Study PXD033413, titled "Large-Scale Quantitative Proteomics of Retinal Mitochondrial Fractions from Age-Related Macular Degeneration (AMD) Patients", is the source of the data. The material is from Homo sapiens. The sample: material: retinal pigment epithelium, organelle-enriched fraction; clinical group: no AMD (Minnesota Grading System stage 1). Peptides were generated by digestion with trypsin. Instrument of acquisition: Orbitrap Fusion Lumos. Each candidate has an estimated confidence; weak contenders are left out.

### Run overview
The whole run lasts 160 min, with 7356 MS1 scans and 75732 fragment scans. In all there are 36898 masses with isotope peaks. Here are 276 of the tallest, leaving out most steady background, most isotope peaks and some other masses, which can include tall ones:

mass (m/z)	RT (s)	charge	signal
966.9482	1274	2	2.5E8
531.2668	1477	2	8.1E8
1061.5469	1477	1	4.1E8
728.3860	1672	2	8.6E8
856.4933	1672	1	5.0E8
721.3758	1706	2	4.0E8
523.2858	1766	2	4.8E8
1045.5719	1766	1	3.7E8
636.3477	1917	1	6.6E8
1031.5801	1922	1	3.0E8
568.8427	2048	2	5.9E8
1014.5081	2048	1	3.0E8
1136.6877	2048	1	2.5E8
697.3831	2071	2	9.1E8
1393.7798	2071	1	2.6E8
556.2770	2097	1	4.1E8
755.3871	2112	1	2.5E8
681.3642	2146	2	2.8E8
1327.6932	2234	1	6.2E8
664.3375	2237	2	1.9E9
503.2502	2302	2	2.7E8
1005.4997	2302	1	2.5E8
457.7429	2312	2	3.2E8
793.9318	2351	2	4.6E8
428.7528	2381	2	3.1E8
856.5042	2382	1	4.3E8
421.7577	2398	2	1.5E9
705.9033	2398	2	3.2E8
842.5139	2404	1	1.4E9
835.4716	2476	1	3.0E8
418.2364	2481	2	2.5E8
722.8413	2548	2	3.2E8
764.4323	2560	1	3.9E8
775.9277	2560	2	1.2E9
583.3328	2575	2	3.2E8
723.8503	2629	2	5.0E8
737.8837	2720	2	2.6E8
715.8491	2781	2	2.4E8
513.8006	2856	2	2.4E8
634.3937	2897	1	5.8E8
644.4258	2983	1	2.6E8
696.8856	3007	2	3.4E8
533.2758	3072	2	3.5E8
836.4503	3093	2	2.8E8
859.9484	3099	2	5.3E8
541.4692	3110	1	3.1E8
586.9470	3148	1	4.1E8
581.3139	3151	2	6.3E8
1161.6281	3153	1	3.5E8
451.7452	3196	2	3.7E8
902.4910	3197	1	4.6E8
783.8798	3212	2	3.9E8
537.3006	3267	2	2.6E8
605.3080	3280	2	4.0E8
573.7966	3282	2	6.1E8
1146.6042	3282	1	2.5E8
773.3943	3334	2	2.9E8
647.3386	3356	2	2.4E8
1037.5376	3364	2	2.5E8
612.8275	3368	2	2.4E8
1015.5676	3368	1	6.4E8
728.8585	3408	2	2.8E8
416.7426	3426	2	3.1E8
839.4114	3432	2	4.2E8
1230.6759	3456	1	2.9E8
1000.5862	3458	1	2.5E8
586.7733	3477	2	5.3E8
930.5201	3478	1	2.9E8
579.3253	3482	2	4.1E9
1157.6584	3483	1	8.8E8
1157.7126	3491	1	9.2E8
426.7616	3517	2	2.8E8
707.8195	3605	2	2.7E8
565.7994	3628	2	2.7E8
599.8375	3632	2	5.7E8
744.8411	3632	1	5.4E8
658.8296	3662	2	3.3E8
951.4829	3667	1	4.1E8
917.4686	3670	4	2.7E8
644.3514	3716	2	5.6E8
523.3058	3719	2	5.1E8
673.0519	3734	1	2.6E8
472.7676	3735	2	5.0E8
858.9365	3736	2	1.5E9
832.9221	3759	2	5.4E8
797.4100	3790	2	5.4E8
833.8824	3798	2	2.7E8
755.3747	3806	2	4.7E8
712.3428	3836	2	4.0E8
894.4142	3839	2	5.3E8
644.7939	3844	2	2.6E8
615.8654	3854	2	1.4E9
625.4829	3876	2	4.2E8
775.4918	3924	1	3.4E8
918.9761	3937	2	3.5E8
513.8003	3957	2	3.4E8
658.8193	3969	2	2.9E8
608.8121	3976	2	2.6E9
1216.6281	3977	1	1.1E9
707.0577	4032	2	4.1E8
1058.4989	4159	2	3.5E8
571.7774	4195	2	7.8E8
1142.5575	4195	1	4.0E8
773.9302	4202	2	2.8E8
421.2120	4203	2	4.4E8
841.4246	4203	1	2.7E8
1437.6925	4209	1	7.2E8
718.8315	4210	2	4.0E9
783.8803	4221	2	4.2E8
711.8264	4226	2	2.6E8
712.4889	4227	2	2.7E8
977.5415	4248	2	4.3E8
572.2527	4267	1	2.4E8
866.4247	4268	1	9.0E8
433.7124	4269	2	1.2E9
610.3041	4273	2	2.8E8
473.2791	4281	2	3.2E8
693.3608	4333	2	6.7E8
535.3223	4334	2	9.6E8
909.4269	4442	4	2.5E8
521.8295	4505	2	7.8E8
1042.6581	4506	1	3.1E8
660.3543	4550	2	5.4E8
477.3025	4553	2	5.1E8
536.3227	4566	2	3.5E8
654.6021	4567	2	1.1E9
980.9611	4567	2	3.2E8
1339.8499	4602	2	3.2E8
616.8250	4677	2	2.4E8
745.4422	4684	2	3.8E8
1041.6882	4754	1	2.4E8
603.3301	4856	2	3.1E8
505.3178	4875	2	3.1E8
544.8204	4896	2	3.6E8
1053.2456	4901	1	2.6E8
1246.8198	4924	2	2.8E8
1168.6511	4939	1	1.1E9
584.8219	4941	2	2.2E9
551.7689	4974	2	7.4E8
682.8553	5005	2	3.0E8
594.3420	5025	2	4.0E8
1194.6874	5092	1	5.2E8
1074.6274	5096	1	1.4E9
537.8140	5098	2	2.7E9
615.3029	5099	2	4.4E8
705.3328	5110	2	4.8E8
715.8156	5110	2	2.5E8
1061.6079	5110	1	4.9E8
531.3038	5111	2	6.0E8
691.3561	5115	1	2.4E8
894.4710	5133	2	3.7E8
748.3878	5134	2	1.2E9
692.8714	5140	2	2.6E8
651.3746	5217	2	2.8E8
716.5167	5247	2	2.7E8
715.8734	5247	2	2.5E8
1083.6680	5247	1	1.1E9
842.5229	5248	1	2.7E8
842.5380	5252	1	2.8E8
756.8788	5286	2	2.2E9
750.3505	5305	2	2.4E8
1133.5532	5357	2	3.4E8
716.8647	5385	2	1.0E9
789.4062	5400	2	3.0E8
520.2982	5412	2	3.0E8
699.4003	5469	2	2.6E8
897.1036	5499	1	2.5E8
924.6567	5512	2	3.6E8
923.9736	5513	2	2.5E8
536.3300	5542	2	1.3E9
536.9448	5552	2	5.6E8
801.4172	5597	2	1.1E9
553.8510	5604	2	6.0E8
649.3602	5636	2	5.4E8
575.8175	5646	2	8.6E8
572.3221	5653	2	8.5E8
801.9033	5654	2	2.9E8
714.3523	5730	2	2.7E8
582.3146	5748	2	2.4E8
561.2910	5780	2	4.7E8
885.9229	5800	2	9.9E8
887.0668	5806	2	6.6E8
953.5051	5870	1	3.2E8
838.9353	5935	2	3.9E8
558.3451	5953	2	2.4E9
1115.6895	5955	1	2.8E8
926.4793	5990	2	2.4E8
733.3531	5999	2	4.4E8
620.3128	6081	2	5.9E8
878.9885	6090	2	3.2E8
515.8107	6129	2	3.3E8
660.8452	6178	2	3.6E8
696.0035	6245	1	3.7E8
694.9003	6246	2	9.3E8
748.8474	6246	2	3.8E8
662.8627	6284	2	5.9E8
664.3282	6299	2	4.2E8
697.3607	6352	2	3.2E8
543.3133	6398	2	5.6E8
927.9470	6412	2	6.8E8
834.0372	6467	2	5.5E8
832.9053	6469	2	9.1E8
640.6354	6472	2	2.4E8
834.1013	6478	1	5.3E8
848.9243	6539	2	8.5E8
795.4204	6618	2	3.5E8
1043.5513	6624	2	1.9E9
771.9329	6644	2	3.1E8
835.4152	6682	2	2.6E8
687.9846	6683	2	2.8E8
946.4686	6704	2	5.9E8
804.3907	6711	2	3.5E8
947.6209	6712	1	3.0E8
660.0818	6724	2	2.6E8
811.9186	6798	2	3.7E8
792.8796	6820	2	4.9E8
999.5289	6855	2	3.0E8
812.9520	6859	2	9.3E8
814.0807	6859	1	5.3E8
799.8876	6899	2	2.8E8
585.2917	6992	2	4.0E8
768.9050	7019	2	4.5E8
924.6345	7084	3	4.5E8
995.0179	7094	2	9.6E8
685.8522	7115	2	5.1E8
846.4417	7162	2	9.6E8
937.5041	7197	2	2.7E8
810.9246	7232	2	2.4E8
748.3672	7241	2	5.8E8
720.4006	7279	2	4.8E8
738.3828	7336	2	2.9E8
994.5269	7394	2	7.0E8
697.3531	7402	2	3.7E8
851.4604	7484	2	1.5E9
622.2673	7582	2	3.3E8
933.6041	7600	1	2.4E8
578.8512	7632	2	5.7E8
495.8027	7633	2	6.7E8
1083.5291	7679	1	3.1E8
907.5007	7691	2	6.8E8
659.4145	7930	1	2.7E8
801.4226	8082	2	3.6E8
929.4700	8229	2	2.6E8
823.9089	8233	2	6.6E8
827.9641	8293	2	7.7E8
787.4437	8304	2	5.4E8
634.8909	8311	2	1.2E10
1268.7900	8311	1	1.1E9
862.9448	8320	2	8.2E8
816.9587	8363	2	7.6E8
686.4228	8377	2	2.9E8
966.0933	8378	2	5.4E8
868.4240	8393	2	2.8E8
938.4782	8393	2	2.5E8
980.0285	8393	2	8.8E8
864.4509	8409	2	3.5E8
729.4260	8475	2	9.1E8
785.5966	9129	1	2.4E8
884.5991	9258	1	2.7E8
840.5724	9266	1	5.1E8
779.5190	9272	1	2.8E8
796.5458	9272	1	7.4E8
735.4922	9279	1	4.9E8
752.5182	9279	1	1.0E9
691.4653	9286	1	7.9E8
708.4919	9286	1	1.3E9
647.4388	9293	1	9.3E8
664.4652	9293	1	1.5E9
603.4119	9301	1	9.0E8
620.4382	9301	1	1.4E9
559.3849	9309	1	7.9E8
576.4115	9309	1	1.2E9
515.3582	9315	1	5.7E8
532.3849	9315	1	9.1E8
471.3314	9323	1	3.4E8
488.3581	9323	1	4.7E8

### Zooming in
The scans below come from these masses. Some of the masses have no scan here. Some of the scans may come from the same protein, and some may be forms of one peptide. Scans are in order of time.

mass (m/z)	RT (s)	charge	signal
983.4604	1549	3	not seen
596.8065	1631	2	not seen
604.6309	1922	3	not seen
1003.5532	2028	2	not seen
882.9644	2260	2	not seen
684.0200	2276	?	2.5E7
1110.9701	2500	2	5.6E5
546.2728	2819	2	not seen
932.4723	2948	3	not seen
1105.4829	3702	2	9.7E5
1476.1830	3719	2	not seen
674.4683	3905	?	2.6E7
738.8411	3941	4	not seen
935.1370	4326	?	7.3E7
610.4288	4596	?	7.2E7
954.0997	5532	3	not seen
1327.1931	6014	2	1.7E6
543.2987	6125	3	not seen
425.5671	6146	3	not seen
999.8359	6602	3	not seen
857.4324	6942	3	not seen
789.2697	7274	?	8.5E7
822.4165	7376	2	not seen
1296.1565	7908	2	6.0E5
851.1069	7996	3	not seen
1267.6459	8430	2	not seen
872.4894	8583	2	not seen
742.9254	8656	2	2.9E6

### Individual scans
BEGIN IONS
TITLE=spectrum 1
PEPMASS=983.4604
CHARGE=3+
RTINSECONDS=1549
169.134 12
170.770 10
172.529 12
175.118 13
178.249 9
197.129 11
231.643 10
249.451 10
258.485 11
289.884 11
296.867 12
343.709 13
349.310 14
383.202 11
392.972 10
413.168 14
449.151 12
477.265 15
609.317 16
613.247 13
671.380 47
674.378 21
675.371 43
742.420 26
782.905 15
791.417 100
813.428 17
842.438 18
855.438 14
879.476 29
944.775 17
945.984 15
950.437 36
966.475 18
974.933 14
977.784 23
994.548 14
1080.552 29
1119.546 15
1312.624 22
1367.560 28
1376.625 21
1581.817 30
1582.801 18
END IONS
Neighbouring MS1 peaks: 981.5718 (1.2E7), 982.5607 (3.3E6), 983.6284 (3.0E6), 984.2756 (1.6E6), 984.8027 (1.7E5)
Matched peaks: y1 +R = 175.118, y6 = 671.380, y7 +A = 742.420, y8 +H = 879.476, y10 +SN = 1080.552, y11^2 +H = 609.317, y15 = 1581.817, y15^2 = 791.417, y18^2 +AHT = 945.984, y26^2 = 1376.625, y27^3 +P = 950.437, b2 +VP = 197.129, b13 = 1367.560, y15-NH3^2 = 782.905, a2 = 169.134, parent-NH3^3 = 977.784, int(PEGE) = 413.168, int(PEGEEA) = 613.247
Proposed sequence: VPEGEEAC(+57.02)GEAHTPPAVHSNHAPVTQAR
Reliability: fairly high

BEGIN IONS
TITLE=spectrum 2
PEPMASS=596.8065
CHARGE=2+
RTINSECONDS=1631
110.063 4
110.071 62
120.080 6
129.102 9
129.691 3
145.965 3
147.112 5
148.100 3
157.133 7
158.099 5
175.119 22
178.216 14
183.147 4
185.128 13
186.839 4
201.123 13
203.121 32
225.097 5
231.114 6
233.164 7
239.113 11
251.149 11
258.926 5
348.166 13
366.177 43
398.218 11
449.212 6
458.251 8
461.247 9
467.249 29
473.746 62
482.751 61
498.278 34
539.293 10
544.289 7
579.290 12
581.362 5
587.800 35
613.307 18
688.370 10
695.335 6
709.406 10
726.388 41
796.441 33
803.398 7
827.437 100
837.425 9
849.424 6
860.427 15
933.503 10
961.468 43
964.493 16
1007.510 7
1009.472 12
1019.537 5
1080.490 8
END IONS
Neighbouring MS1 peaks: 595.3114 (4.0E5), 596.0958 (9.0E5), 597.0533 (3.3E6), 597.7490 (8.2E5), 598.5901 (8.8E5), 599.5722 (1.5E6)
Matched peaks: y1 +R = 175.119, y4 +SHV = 498.278, y5 +D = 613.307, y6 +L = 726.388, y7 +T = 827.437, y8 +H = 964.493, y8^2 = 482.751, y9^2 +L = 539.293, b3 +DLH = 366.177, b6 +TLD = 695.335, y8-H2O^2 = 473.746, b4-H2O = 449.212, a2 = 201.123, parent-H2O^2 = 587.800, int(SH) = 225.097, int(HT) = 239.113, int(LH) = 251.149, Imm-H = 110.071
Proposed sequence: DLHTLDSHVR
Reliability: high
Likely co-fragmented peptide: FLHSQGLVHR/2 at m/z 597.33, with b3 = 398.218, y6 = 709.406, y7 = 796.441, y8 = 933.503, b9 = 1019.537

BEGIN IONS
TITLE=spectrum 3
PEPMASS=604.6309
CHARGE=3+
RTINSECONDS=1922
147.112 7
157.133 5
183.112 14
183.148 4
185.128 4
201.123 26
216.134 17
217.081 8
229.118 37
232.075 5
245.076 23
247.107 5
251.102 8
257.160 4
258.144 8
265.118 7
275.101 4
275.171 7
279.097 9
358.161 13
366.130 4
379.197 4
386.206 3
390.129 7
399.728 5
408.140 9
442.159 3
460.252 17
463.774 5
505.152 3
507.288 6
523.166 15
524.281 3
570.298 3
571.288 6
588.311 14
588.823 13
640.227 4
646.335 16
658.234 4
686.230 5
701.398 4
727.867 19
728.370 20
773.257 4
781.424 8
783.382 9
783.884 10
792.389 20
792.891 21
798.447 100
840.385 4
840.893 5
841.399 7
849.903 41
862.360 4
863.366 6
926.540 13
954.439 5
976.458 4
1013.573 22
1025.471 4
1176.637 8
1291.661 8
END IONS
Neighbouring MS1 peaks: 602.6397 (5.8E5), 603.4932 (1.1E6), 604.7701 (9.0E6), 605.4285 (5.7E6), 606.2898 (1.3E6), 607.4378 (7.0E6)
Matched peaks: y1 +K = 147.112, y2 +Q = 275.171, y4 +GQ = 460.252, y5 +Q = 588.311, y6 +I = 701.398, y7 +P = 798.447, y7^2 = 399.728, y8 +K = 926.540, y8^2 = 463.774, y9 +S = 1013.573, y9^2 = 507.288, y10 +Y = 1176.637, y10^2 = 588.823, y11 +D = 1291.661, y11^2 = 646.335, y12^2 +Y = 727.867, y13^2 +E = 792.389, y14^2 +D = 849.903, b2 +ID = 229.118, b3 +E = 358.161, y2-H2O = 257.160, y2-NH3 = 258.144, y3-NH3 = 386.206, y5-NH3 = 571.288, y7-NH3 = 781.424, y13-H2O^2 = 783.382, y14-H2O^2 = 840.893, a2 = 201.123, int(SK) = 216.134, int(DE-CO) = 217.081, int(DE) = 245.076, int(YS) = 251.102, int(YD) = 279.097, int(DYS) = 366.130, int(YSK) = 379.197, int(DEY-H2O) = 390.129, int(DEY) = 408.140, int(YDY) = 442.159, int(DEYD) = 523.166, int(PIQGQ) = 524.281, y12^2+i = 728.370, y13-H2O^2+i = 783.884, y13^2+i = 792.891, y14-H2O^2+i = 841.399
Proposed sequence: IDEYDYSKPIQGQQK
Reliability: high

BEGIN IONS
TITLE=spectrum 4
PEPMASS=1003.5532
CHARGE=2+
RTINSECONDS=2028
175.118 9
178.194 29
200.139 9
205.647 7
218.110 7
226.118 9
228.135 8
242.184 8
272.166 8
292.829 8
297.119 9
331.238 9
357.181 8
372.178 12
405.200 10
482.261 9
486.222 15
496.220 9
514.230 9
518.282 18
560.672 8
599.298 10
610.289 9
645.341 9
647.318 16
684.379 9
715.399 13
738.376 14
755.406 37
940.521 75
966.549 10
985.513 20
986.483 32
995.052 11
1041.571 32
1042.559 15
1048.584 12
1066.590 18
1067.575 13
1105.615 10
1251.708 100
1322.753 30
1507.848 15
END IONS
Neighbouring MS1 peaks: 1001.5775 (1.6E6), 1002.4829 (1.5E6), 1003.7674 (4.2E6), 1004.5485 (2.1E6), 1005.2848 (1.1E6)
Matched peaks: y3 +LAK = 331.238, y7 = 715.399, y9 +PQ = 940.521, y10 +T = 1041.571, y12 +PI = 1251.708, y13 +A = 1322.753, y15 +GQ = 1507.848, b2 +LK = 242.184, b6 = 684.379, b7 +A = 755.406, b10 +PIT = 1066.590, y2-H2O = 200.139, b4-NH3 = 482.261, b7-NH3 = 738.376, b10-H2O = 1048.584, parent-NH3^2 = 995.052, int(PQ) = 226.118
Proposed sequence: LKEQGQAPITPQQGQALAK
Reliability: fairly high

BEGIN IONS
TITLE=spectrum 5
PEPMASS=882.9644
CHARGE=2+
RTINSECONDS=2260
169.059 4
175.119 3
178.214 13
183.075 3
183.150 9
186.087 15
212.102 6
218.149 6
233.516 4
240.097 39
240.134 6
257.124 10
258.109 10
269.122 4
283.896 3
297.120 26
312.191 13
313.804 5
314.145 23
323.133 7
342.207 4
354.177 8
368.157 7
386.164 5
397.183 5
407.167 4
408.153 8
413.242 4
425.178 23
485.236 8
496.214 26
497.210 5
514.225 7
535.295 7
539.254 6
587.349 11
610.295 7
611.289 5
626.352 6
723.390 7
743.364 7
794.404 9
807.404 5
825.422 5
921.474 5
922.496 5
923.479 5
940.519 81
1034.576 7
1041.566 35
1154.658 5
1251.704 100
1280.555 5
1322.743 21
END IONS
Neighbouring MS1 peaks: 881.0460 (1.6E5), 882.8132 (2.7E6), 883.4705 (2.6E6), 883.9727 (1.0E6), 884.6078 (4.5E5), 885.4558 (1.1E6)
Against scan 4, this peptide measures about 241.18 Da lighter. The peaks in common include scan 4's y9, y10, y12 and y13. Shifted by that mass: scan 4's b7 to 514.225 (b5 here), b10 to 825.422 (b8 here).
Matched peaks: y2 +AK = 218.149, y6 = 587.349, y9 +PQQ = 940.519, y10 +T = 1041.566, y11 +I = 1154.658, y12 +P = 1251.704, y12^2 = 626.352, y13 +A = 1322.743, b2 +EQ = 258.109, b5 +GQA = 514.225, b6 +P = 611.289, b8 +IT = 825.422, y9-NH3 = 923.479, b2-H2O = 240.097, b3-H2O = 297.120, b4-H2O = 425.178, b5-H2O = 496.214, b8-H2O = 807.404, int(QG) = 186.087, int(QQ) = 257.124, int(PIT) = 312.191, int(QGQ) = 314.145, int(PQQ) = 354.177, int(PQQGQ) = 539.254, int(PQQGQA) = 610.295
Proposed sequence: EQGQAPITPQQGQALAK
Reliability: high

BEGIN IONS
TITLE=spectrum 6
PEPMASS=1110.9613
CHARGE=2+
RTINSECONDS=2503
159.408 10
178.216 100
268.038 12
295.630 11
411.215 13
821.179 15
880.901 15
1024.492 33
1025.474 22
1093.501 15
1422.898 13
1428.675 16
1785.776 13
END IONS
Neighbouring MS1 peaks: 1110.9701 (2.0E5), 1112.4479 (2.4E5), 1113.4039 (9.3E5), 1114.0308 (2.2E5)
Matched peaks: y8 = 1024.492, y11 +FEK = 1428.675
Proposed sequence: C(+57.02)DC(+57.02)PSGDFEKPYC(+57.02)QVTTR as its M+1 isotope
Reliability: low

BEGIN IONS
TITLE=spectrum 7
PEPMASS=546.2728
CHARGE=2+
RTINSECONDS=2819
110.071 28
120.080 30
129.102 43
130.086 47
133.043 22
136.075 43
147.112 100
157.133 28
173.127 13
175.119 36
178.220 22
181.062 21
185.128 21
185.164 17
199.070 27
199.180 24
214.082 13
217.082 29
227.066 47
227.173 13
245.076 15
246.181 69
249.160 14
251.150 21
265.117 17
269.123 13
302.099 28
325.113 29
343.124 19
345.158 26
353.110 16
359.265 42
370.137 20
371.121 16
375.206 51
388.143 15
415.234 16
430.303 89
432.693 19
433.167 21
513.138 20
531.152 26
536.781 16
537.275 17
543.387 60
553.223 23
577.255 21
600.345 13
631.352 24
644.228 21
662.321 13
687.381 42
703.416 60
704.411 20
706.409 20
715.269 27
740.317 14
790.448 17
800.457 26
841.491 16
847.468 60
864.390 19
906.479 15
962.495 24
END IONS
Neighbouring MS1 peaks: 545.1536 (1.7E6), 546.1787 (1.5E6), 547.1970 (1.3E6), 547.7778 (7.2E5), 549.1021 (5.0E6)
Matched peaks: y1 +K = 147.112, y2 +V = 246.181, y3 +L = 359.265, y4 +A = 430.303, y5 +L = 543.387, y6 +C(+57.02) = 703.416, y7 +S = 790.448, y8 +G = 847.468, y9 +D = 962.495, b2 +ED = 245.076, b3 +G = 302.099, y1-H2O = 129.102, y1-NH3 = 130.086, y8-H2O^2 = 415.234, b2-H2O = 227.066, b4-H2O = 371.121, b5-H2O = 531.152, b6-H2O = 644.228, b7-H2O = 715.269, a2 = 217.082, int(LA-CO) = 157.133, int(LA) = 185.128, int(C(+57.02)LA) = 345.158, Imm-C(cam) = 133.043
Proposed sequence: EDGSC(+57.02)LALVK
Reliability: high

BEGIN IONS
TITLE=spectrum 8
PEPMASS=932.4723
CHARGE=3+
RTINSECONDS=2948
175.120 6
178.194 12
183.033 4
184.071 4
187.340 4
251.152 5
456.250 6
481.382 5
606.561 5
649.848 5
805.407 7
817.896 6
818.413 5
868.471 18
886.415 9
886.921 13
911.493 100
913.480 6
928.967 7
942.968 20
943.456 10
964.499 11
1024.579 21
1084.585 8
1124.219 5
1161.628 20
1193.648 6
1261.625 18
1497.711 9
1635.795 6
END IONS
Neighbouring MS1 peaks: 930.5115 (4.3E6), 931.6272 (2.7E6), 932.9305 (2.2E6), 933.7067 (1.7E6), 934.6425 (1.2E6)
Matched peaks: y1 +R = 175.120, y8 = 911.493, y8^2 = 456.250, y9 +L = 1024.579, y10 +H = 1161.628, y11^2 +H = 649.848, b13 = 1497.711, b14^2 +H = 817.896, b15^2 +H = 886.415, b16^2 +L = 942.968, int(LH) = 251.152, b15^2+i = 886.921
Proposed sequence: GC(+57.02)GPEKDHVYLQLHHLPPEQLATR
Reliability: low

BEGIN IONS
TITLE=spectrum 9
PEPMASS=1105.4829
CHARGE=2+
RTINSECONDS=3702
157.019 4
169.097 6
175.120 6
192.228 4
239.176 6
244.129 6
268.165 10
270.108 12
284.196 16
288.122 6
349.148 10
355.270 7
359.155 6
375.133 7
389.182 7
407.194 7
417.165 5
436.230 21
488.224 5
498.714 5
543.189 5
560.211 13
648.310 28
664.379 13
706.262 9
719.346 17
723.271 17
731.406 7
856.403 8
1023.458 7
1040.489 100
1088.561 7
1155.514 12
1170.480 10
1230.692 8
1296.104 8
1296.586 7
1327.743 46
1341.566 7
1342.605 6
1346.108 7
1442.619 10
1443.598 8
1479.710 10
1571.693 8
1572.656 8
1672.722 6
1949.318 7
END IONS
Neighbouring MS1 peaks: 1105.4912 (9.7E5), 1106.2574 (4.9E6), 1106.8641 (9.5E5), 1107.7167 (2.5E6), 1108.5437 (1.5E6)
Matched peaks: y1 +R = 175.120, y3 +NF = 436.230, y5 +PD = 648.310, y6 +A = 719.346, y7 +H = 856.403, y9 +PS = 1040.489, y10 +D = 1155.514, y13 +ETW = 1571.693, y14 +T = 1672.722, b2 +DK = 244.129, b3 +Y = 407.194, b9 = 1170.480, y9-NH3 = 1023.458, b3-H2O = 389.182, int(AP) = 169.097
Proposed sequence: DKYMTETWDPSHAPDNFR
Reliability: high

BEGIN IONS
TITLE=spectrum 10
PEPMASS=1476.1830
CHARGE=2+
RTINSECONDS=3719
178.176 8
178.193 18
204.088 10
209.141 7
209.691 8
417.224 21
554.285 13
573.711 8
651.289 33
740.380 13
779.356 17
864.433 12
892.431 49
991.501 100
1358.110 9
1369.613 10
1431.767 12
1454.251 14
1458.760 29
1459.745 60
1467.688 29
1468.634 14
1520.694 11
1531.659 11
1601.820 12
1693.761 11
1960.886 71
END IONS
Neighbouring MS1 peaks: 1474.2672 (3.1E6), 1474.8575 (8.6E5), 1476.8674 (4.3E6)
Matched peaks: y4 = 417.224, y5 +H = 554.285, y7 +SV = 740.380, y19 = 1960.886, y26^2 = 1358.110, b6 = 651.289, b7 +Q = 779.356, b8 +I = 892.431, b9 +V = 991.501, a2 = 209.141, a8 = 864.433, parent-NH3^2 = 1467.688
Proposed sequence: HVNGQDQIVPGLYAC(+57.02)GEAAC(+57.02)ASVHGANR
Reliability: fairly high

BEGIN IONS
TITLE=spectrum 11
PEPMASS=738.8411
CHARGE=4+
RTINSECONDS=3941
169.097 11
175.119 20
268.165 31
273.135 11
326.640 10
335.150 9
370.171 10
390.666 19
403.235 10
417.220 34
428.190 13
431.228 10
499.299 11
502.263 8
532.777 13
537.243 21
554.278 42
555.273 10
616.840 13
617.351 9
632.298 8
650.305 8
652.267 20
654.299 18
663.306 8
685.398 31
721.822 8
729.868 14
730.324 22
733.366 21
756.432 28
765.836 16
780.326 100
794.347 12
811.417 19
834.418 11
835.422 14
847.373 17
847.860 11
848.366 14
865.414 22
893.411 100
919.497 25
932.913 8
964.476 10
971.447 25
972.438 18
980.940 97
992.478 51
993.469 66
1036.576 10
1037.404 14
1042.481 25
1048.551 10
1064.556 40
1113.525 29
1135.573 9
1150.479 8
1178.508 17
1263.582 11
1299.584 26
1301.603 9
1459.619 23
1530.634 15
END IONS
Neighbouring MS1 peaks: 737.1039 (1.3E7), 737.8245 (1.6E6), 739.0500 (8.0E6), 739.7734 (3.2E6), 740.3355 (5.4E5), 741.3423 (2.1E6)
Relative to scan 10, this peptide measures about 0.98 Da heavier. Recurring here: that scan's y4 and y5. Moved by the same mass: scan 10's b6 to 652.267, b7 to 780.326, b8 to 893.411, b9 to 992.478.
Matched peaks: y1 +R = 175.119, y4 +GAN = 417.220, y5 +H = 554.278, y8 +ASV = 811.417, y9 +C(+57.02) = 971.447, y10 +A = 1042.481, y11 +A = 1113.525, y13 +GE = 1299.584, y13^2 = 650.305, y14 +C(+57.02) = 1459.619, y14^2 = 730.324, y15 +A = 1530.634, y15^2 = 765.836, y16^2 +Y = 847.373, y19^2 +PGL = 980.940, y19^3 = 654.299, b5 = 537.243, b6 +D = 652.267, b6^2 = 326.640, b7 +Q = 780.326, b7^2 = 390.666, b8 +I = 893.411, b9 +V = 992.478, y19-NH3^2 = 972.438, y24-H2O^2 = 1263.582, a8 = 865.414, int(PGL) = 268.165, int(PGLY) = 431.228, int(PGLYA) = 502.263
Proposed sequence: HVN(+0.98)GQDQIVPGLYAC(+57.02)GEAAC(+57.02)ASVHGANR
Reliability: fairly high

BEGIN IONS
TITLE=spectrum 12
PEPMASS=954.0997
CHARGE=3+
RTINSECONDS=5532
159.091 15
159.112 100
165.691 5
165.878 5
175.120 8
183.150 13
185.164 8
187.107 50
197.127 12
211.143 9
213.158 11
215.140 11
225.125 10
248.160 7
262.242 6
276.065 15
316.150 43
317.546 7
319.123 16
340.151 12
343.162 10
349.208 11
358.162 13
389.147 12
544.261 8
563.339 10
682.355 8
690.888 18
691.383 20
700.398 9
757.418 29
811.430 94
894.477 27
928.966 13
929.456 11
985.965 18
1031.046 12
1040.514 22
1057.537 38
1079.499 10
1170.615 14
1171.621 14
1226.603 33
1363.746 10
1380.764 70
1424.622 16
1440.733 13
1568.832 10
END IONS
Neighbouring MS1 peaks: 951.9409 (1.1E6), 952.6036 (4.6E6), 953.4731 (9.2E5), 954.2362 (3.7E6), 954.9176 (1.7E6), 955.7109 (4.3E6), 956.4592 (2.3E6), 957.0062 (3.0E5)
Matched peaks: y2 +TK = 248.160, y3 +T = 349.208, y5 +TL = 563.339, y6 +H = 700.398, y7 +G = 757.418, y8 +H = 894.477, y9 +Y = 1057.537, y10 +I = 1170.615, y12 +PI = 1380.764, y12^2 = 690.888, y14 +GM = 1568.832, y18^2 = 985.965, b2 +SV = 187.107, b3 +E = 316.150, b5 +LD = 544.261, y9-NH3 = 1040.514, y12-NH3 = 1363.746, a2 = 159.112, int(PI-CO) = 183.150, int(TL-H2O) = 197.127, int(PI) = 211.143, int(TL) = 215.140, int(DC(+57.02)) = 276.065, int(ELD-H2O) = 340.151, int(ELD) = 358.162, int(LDC(+57.02)) = 389.147, Imm-W = 159.091, y12^2+i = 691.383, y10+i = 1171.621
Proposed sequence: SVELDC(+57.02)WDGDDGMPIIYHGHTLTTK
Reliability: high

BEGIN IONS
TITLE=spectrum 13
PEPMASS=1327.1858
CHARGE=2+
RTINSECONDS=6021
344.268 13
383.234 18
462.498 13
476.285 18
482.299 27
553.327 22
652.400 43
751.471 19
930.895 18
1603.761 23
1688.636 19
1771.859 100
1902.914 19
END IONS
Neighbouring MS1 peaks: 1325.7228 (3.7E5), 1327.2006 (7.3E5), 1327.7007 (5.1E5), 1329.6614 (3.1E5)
Matched peaks: y4 = 476.285, y15 = 1603.761, y17 +PA = 1771.859, y18 +M = 1902.914, b5 = 482.299, b7 +VA = 652.400, b8 +V = 751.471
Proposed sequence: VPLTAVAVMPAPHTSITMASSDSTLR
Reliability: low

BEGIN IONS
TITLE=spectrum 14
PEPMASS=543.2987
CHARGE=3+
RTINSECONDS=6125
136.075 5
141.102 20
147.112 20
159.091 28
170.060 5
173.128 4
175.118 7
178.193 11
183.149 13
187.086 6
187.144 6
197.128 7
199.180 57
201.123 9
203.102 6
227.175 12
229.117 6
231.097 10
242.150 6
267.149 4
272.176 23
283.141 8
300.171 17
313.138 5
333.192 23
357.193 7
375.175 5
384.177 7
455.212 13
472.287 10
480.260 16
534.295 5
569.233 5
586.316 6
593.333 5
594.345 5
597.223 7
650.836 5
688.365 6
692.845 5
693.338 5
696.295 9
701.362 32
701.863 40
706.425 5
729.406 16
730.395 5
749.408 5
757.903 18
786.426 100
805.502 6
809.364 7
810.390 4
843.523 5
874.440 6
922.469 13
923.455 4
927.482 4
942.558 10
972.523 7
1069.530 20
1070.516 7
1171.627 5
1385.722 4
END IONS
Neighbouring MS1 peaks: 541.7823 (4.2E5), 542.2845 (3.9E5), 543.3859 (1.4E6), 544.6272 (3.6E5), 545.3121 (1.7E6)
Matched peaks: y1 +K = 147.112, y2 +W = 333.192, y3 +F = 480.260, y5 +LL = 706.425, y6 +V = 805.502, y7 +H = 942.558, y9 +ND = 1171.627, y9^2 = 586.316, y10^2 +E = 650.836, y11^2 +T = 701.362, y12^2 +I = 757.903, b2 +II = 227.175, b8 = 922.469, y11-NH3^2 = 692.845, a2 = 199.180, Imm-W = 159.091, y11^2+i = 701.863
Proposed sequence: IITENDHVLLFWK
Reliability: high

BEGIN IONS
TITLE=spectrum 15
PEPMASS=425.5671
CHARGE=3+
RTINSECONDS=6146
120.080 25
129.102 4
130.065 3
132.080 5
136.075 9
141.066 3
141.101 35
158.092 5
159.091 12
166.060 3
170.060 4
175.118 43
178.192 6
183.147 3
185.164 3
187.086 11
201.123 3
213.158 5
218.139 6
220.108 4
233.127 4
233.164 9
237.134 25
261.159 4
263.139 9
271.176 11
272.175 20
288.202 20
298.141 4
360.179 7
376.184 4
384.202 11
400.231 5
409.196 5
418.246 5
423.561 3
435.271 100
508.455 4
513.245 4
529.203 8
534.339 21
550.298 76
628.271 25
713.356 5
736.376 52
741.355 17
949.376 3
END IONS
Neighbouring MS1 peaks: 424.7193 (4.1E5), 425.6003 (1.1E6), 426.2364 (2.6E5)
Matched peaks: y1 +R = 175.118, y2 +L = 288.202, y3 +F = 435.271, y3^2 = 218.139, y4 +V = 534.339, b2 +VH = 237.134, b3 +F = 384.202, b4 +E = 513.245, b5 +D = 628.271, b6 +L = 741.355, y1-NH3 = 158.092, y2-NH3 = 271.176, y3-NH3 = 418.246, a6 = 713.356, int(LV-CO) = 185.164, int(LV) = 213.158, int(FL-CO) = 233.164, int(FL) = 261.159, int(HFED) = 529.203, Imm-F = 120.080
Proposed sequence: VHFEDLVFLR
Reliability: high

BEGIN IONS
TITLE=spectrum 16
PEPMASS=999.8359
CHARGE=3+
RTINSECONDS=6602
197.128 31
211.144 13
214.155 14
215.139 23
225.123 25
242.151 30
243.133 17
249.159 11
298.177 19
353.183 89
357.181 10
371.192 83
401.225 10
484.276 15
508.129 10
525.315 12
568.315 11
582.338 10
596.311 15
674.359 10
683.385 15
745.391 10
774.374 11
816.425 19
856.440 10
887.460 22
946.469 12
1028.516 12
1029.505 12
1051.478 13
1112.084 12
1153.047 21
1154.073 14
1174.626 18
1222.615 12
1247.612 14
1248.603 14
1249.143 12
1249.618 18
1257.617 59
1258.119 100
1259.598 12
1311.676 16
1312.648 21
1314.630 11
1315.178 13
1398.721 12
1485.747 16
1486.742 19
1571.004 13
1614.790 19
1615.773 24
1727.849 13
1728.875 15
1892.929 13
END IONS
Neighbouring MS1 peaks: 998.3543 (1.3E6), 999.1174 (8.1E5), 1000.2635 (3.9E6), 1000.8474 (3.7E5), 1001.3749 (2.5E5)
Matched peaks: y4 = 525.315, y5 +G = 582.338, y6 +T = 683.385, y10 = 1174.626, y11 +H = 1311.676, y12 +S = 1398.721, y13 +S = 1485.747, y14 +E = 1614.790, y15 +I = 1727.849, y21^2 = 1257.617, b2 +EL = 243.133, b3 +Q = 371.192, b4 +L = 484.276, y21-H2O^2 = 1248.603, b2-H2O = 225.123, b3-H2O = 353.183, a2 = 215.139, int(LP) = 211.144, int(LQ-CO) = 214.155, int(LQ) = 242.151, int(PLS) = 298.177, y21^2+i = 1258.119, y13+i = 1486.742
Proposed sequence: ELQLPLSYYYIESSHNTYLTGHQLK
Reliability: high

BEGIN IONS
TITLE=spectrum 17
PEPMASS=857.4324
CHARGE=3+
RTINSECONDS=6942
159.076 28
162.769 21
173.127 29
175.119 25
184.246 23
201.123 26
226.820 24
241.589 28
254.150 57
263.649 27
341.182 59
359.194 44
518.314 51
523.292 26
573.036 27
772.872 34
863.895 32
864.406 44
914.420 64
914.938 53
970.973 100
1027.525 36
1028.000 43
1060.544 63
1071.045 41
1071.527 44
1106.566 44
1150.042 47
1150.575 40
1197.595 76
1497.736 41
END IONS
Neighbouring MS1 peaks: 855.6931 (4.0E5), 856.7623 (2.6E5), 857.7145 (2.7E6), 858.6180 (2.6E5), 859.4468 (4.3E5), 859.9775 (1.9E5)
Matched peaks: y1 +R = 175.119, y4 +LVM = 518.314, y9 = 1060.544, y10 +H = 1197.595, y13 +NGE = 1497.736, y15^2 +TQ = 863.895, y16^2 +T = 914.420, y17^2 +L = 970.973, y18^2 +I = 1027.525, y19^2 +S = 1071.045, y20^2 +A = 1106.566, b2 +AS = 159.076, b4 +IS = 359.194, b3-H2O = 254.150, b4-H2O = 341.182, int(SI-CO) = 173.127, int(SI) = 201.123
Proposed sequence: ASISASILTTQNGEHNALEDLVMR
Reliability: high

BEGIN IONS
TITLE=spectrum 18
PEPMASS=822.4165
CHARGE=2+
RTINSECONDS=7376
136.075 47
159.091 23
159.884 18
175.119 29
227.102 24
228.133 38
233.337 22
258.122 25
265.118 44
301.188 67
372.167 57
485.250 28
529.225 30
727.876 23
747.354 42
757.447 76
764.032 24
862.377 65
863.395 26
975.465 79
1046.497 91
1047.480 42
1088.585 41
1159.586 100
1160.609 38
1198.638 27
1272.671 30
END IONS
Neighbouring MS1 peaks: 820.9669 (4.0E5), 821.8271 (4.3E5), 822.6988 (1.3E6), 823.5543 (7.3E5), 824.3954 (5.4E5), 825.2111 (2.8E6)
Matched peaks: y1 +R = 175.119, y6 = 747.354, y7 +D = 862.377, y8 +L = 975.465, y9 +A = 1046.497, y10 +L = 1159.586, y11 +I = 1272.671, b2 +AW = 258.122, b3 +N = 372.167, b4 +I = 485.250, int(NI) = 228.133, Imm-W = 159.091
Proposed sequence: AWNILALDGSNWQR
Reliability: high

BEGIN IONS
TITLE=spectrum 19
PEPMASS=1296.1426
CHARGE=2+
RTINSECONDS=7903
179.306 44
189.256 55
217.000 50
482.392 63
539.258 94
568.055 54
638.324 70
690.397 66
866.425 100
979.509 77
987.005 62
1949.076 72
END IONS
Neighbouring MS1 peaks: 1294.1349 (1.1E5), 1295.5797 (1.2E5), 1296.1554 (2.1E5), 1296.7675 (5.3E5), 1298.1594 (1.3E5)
Matched peaks: y6 = 690.397, b6 = 539.258, b7 +V = 638.324, b9 +ID = 866.425, b10 +I = 979.509
Proposed sequence: AATTGHVIDIYAC(+57.02)ALDQTGLLEMK
Reliability: low

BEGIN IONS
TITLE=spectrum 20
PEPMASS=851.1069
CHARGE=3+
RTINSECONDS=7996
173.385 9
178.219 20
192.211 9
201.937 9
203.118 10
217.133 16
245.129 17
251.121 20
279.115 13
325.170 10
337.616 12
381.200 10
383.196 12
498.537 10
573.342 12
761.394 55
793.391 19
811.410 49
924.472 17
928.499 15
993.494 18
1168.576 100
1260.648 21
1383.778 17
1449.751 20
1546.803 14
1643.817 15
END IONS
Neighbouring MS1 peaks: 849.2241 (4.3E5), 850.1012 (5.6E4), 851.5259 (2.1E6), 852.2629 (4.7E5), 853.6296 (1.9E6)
Matched peaks: y7 = 761.394, y7^2 = 381.200, y10 +PFY = 1168.576, y13 +PAL = 1449.751, y14 +P = 1546.803, b7 = 811.410, y4-NH3^2 = 245.129, b7-H2O = 793.391, int(PPPPAL) = 573.342
Proposed sequence: QSHTLPFPPPPALPFYPASAYPR
Reliability: fairly high

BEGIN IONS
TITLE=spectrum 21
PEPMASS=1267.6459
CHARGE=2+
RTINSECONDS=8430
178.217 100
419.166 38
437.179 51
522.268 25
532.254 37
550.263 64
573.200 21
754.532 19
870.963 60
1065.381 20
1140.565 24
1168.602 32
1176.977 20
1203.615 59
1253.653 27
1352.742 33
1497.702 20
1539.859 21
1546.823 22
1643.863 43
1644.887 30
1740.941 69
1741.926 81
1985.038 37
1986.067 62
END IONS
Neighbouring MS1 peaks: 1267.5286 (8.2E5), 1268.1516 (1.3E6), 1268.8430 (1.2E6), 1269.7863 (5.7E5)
Matched peaks: y10 = 1168.602, y14 = 1546.823, y15 +P = 1643.863, y16 +P = 1740.941, y16^2 = 870.963, y18 +PF = 1985.038, b4 = 437.179, b5 +L = 550.263, b12 = 1253.653, y22-NH3^2 = 1203.615, b4-H2O = 419.166, b5-H2O = 532.254, a5 = 522.268
Proposed sequence: (-17.03)-QSHTLPFPPPPALPFYPASAYPR
Reliability: fairly high

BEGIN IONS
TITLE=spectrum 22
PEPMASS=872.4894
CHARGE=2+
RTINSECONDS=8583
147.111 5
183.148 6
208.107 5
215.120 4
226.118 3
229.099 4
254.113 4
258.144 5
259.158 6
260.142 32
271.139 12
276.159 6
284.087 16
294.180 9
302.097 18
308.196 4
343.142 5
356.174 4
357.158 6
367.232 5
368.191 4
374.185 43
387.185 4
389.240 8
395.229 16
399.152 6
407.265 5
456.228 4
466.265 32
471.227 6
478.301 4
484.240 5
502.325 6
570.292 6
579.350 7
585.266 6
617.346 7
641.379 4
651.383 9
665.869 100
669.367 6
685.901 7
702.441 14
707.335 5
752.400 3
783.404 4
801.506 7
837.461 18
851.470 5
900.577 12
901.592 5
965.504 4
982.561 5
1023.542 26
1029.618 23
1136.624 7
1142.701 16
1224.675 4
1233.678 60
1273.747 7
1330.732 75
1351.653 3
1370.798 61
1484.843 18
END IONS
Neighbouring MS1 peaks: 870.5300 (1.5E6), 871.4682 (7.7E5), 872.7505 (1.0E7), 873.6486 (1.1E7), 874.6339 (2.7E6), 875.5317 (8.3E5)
Matched peaks: y1 +K = 147.111, y2 +E = 276.159, y3 +L = 389.240, y4 +L = 502.325, y6 +SL = 702.441, y7 +V = 801.506, y8 +V = 900.577, y9 +E = 1029.618, y10 +L = 1142.701, y11 +M = 1273.747, y12 +P = 1370.798, y12^2 = 685.901, y13 +N = 1484.843, b2 +MK = 260.142, b3 +N = 374.185, y2-H2O = 258.144, b3-H2O = 356.174, b3-NH3 = 357.158, b12-H2O^2 = 669.367, int(NPM) = 343.142, int(NPML) = 456.228, int(PMLE) = 471.227, int(PMLEV) = 570.292
Proposed sequence: MKNPMLEVVSLLLEK
Reliability: high

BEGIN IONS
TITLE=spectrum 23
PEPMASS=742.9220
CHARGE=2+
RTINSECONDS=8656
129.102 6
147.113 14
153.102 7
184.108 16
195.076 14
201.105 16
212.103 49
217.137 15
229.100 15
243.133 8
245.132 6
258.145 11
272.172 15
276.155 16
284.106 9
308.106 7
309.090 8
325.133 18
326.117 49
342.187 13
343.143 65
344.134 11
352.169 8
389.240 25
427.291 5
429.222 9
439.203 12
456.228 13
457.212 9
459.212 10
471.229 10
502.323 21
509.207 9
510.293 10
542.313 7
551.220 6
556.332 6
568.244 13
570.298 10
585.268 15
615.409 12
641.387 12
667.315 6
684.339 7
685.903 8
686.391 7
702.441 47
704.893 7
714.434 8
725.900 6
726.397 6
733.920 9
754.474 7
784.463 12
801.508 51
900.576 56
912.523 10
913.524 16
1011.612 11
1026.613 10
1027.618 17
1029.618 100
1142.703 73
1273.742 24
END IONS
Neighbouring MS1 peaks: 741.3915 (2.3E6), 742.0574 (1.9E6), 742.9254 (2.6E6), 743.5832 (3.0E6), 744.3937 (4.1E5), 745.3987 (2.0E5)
Against scan 22, the neutral mass is about 259.13 Da lighter. Shared peaks include that scan's y4, y6, y7, y8, y9, y10, y11 and y12^2.
Matched peaks: y1 +K = 147.113, y2 +E = 276.155, y3 +L = 389.240, y4 +L = 502.323, y5 +L = 615.409, y6 +S = 702.441, y7 +V = 801.508, y8 +V = 900.576, y9 +E = 1029.618, y10 +L = 1142.703, y11 +M = 1273.742, y12^2 +P = 685.903, b2 +NP = 212.103, b3 +M = 343.143, b4 +L = 456.228, b5 +E = 585.268, b6 +V = 684.339, y1-H2O = 129.102, y2-H2O = 258.145, y9-H2O = 1011.612, b2-NH3 = 195.076, b3-H2O = 325.133, b3-NH3 = 326.117, b4-NH3 = 439.203, b5-NH3 = 568.244, b6-NH3 = 667.315, a2 = 184.108, parent-H2O^2 = 733.920, int(PM-CO) = 201.105, int(ML-CO) = 217.137, int(PM) = 229.100, int(LE) = 243.133, int(ML) = 245.132, int(PML) = 342.187, int(SLLL) = 427.291, int(PMLE) = 471.229, int(PMLEV) = 570.298
Proposed sequence: NPMLEVVSLLLEK
Reliability: high

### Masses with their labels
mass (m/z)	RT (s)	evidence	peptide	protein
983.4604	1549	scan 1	VPEGEEAC(+57.02)GEAHTPPAVHSNHAPVTQAR	VASN
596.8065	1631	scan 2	DLHTLDSHVR	UBR4
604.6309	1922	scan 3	IDEYDYSKPIQGQQK	SDHA
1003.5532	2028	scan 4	LKEQGQAPITPQQGQALAK	RHOG
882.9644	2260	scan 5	EQGQAPITPQQGQALAK	RHOG
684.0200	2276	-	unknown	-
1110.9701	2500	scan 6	C(+57.02)DC(+57.02)PSGDFEKPYC(+57.02)QVTTR as its M+1 isotope (uncertain)	CELSR2, if the peptide is right
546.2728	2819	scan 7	EDGSC(+57.02)LALVK	UBR4
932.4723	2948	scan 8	GC(+57.02)GPEKDHVYLQLHHLPPEQLATR (uncertain)	SDHA, if the peptide is right
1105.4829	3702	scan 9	DKYMTETWDPSHAPDNFR	SLC12A4
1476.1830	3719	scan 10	HVNGQDQIVPGLYAC(+57.02)GEAAC(+57.02)ASVHGANR	SDHA
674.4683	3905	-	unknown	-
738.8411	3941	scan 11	HVN(+0.98)GQDQIVPGLYAC(+57.02)GEAAC(+57.02)ASVHGANR	SDHA
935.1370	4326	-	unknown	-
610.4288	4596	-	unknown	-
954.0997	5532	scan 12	SVELDC(+57.02)WDGDDGMPIIYHGHTLTTK	PLCE1
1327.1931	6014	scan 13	VPLTAVAVMPAPHTSITMASSDSTLR (uncertain)	WDR81, if the peptide is right
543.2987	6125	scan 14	IITENDHVLLFWK	SORL1
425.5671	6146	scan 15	VHFEDLVFLR	PLCE1
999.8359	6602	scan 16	ELQLPLSYYYIESSHNTYLTGHQLK	PLCE1
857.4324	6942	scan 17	ASISASILTTQNGEHNALEDLVMR	PLCE1
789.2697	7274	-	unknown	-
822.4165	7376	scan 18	AWNILALDGSNWQR	FBXL2
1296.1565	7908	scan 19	AATTGHVIDIYAC(+57.02)ALDQTGLLEMK (uncertain)	SEC23A, if the peptide is right
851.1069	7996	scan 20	QSHTLPFPPPPALPFYPASAYPR	FAM120A
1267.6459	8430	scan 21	(-17.03)-QSHTLPFPPPPALPFYPASAYPR	FAM120A
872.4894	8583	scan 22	MKNPMLEVVSLLLEK	LRAT
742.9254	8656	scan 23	NPMLEVVSLLLEK	LRAT

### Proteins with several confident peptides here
- Scans 2 and 7: 2 peptides of E3 ubiquitin-protein ligase UBR4 (UBR4, Q5T4S7). These scans cover residues 1720-1729 and 3229-3238 of its 5183 residues.
- Scans 3, 10 and 11: 2 peptides of Succinate dehydrogenase [ubiquinone] flavoprotein subunit, mitochondrial (SDHA, P31040). These scans cover residues 424-451 and 601-615 of its 664 residues. Scan 8 may belong here too.
- Scans 4 and 5: 2 peptides of Rho-related GTP-binding protein RhoG (RHOG, P84095). These scans cover residues 129-147 of its 191 residues.
- Scans 12, 15, 16 and 17: 4 peptides of 1-phosphatidylinositol 4,5-bisphosphate phosphodiesterase epsilon-1 (PLCE1, Q9P212). These scans cover residues 577-600, 1393-1417, 1435-1459 and 1928-1937 of its 2302 residues.
- Scans 22 and 23: 2 peptides of Lecithin retinol acyltransferase (LRAT, O95237). These scans cover residues 1-15 of its 230 residues.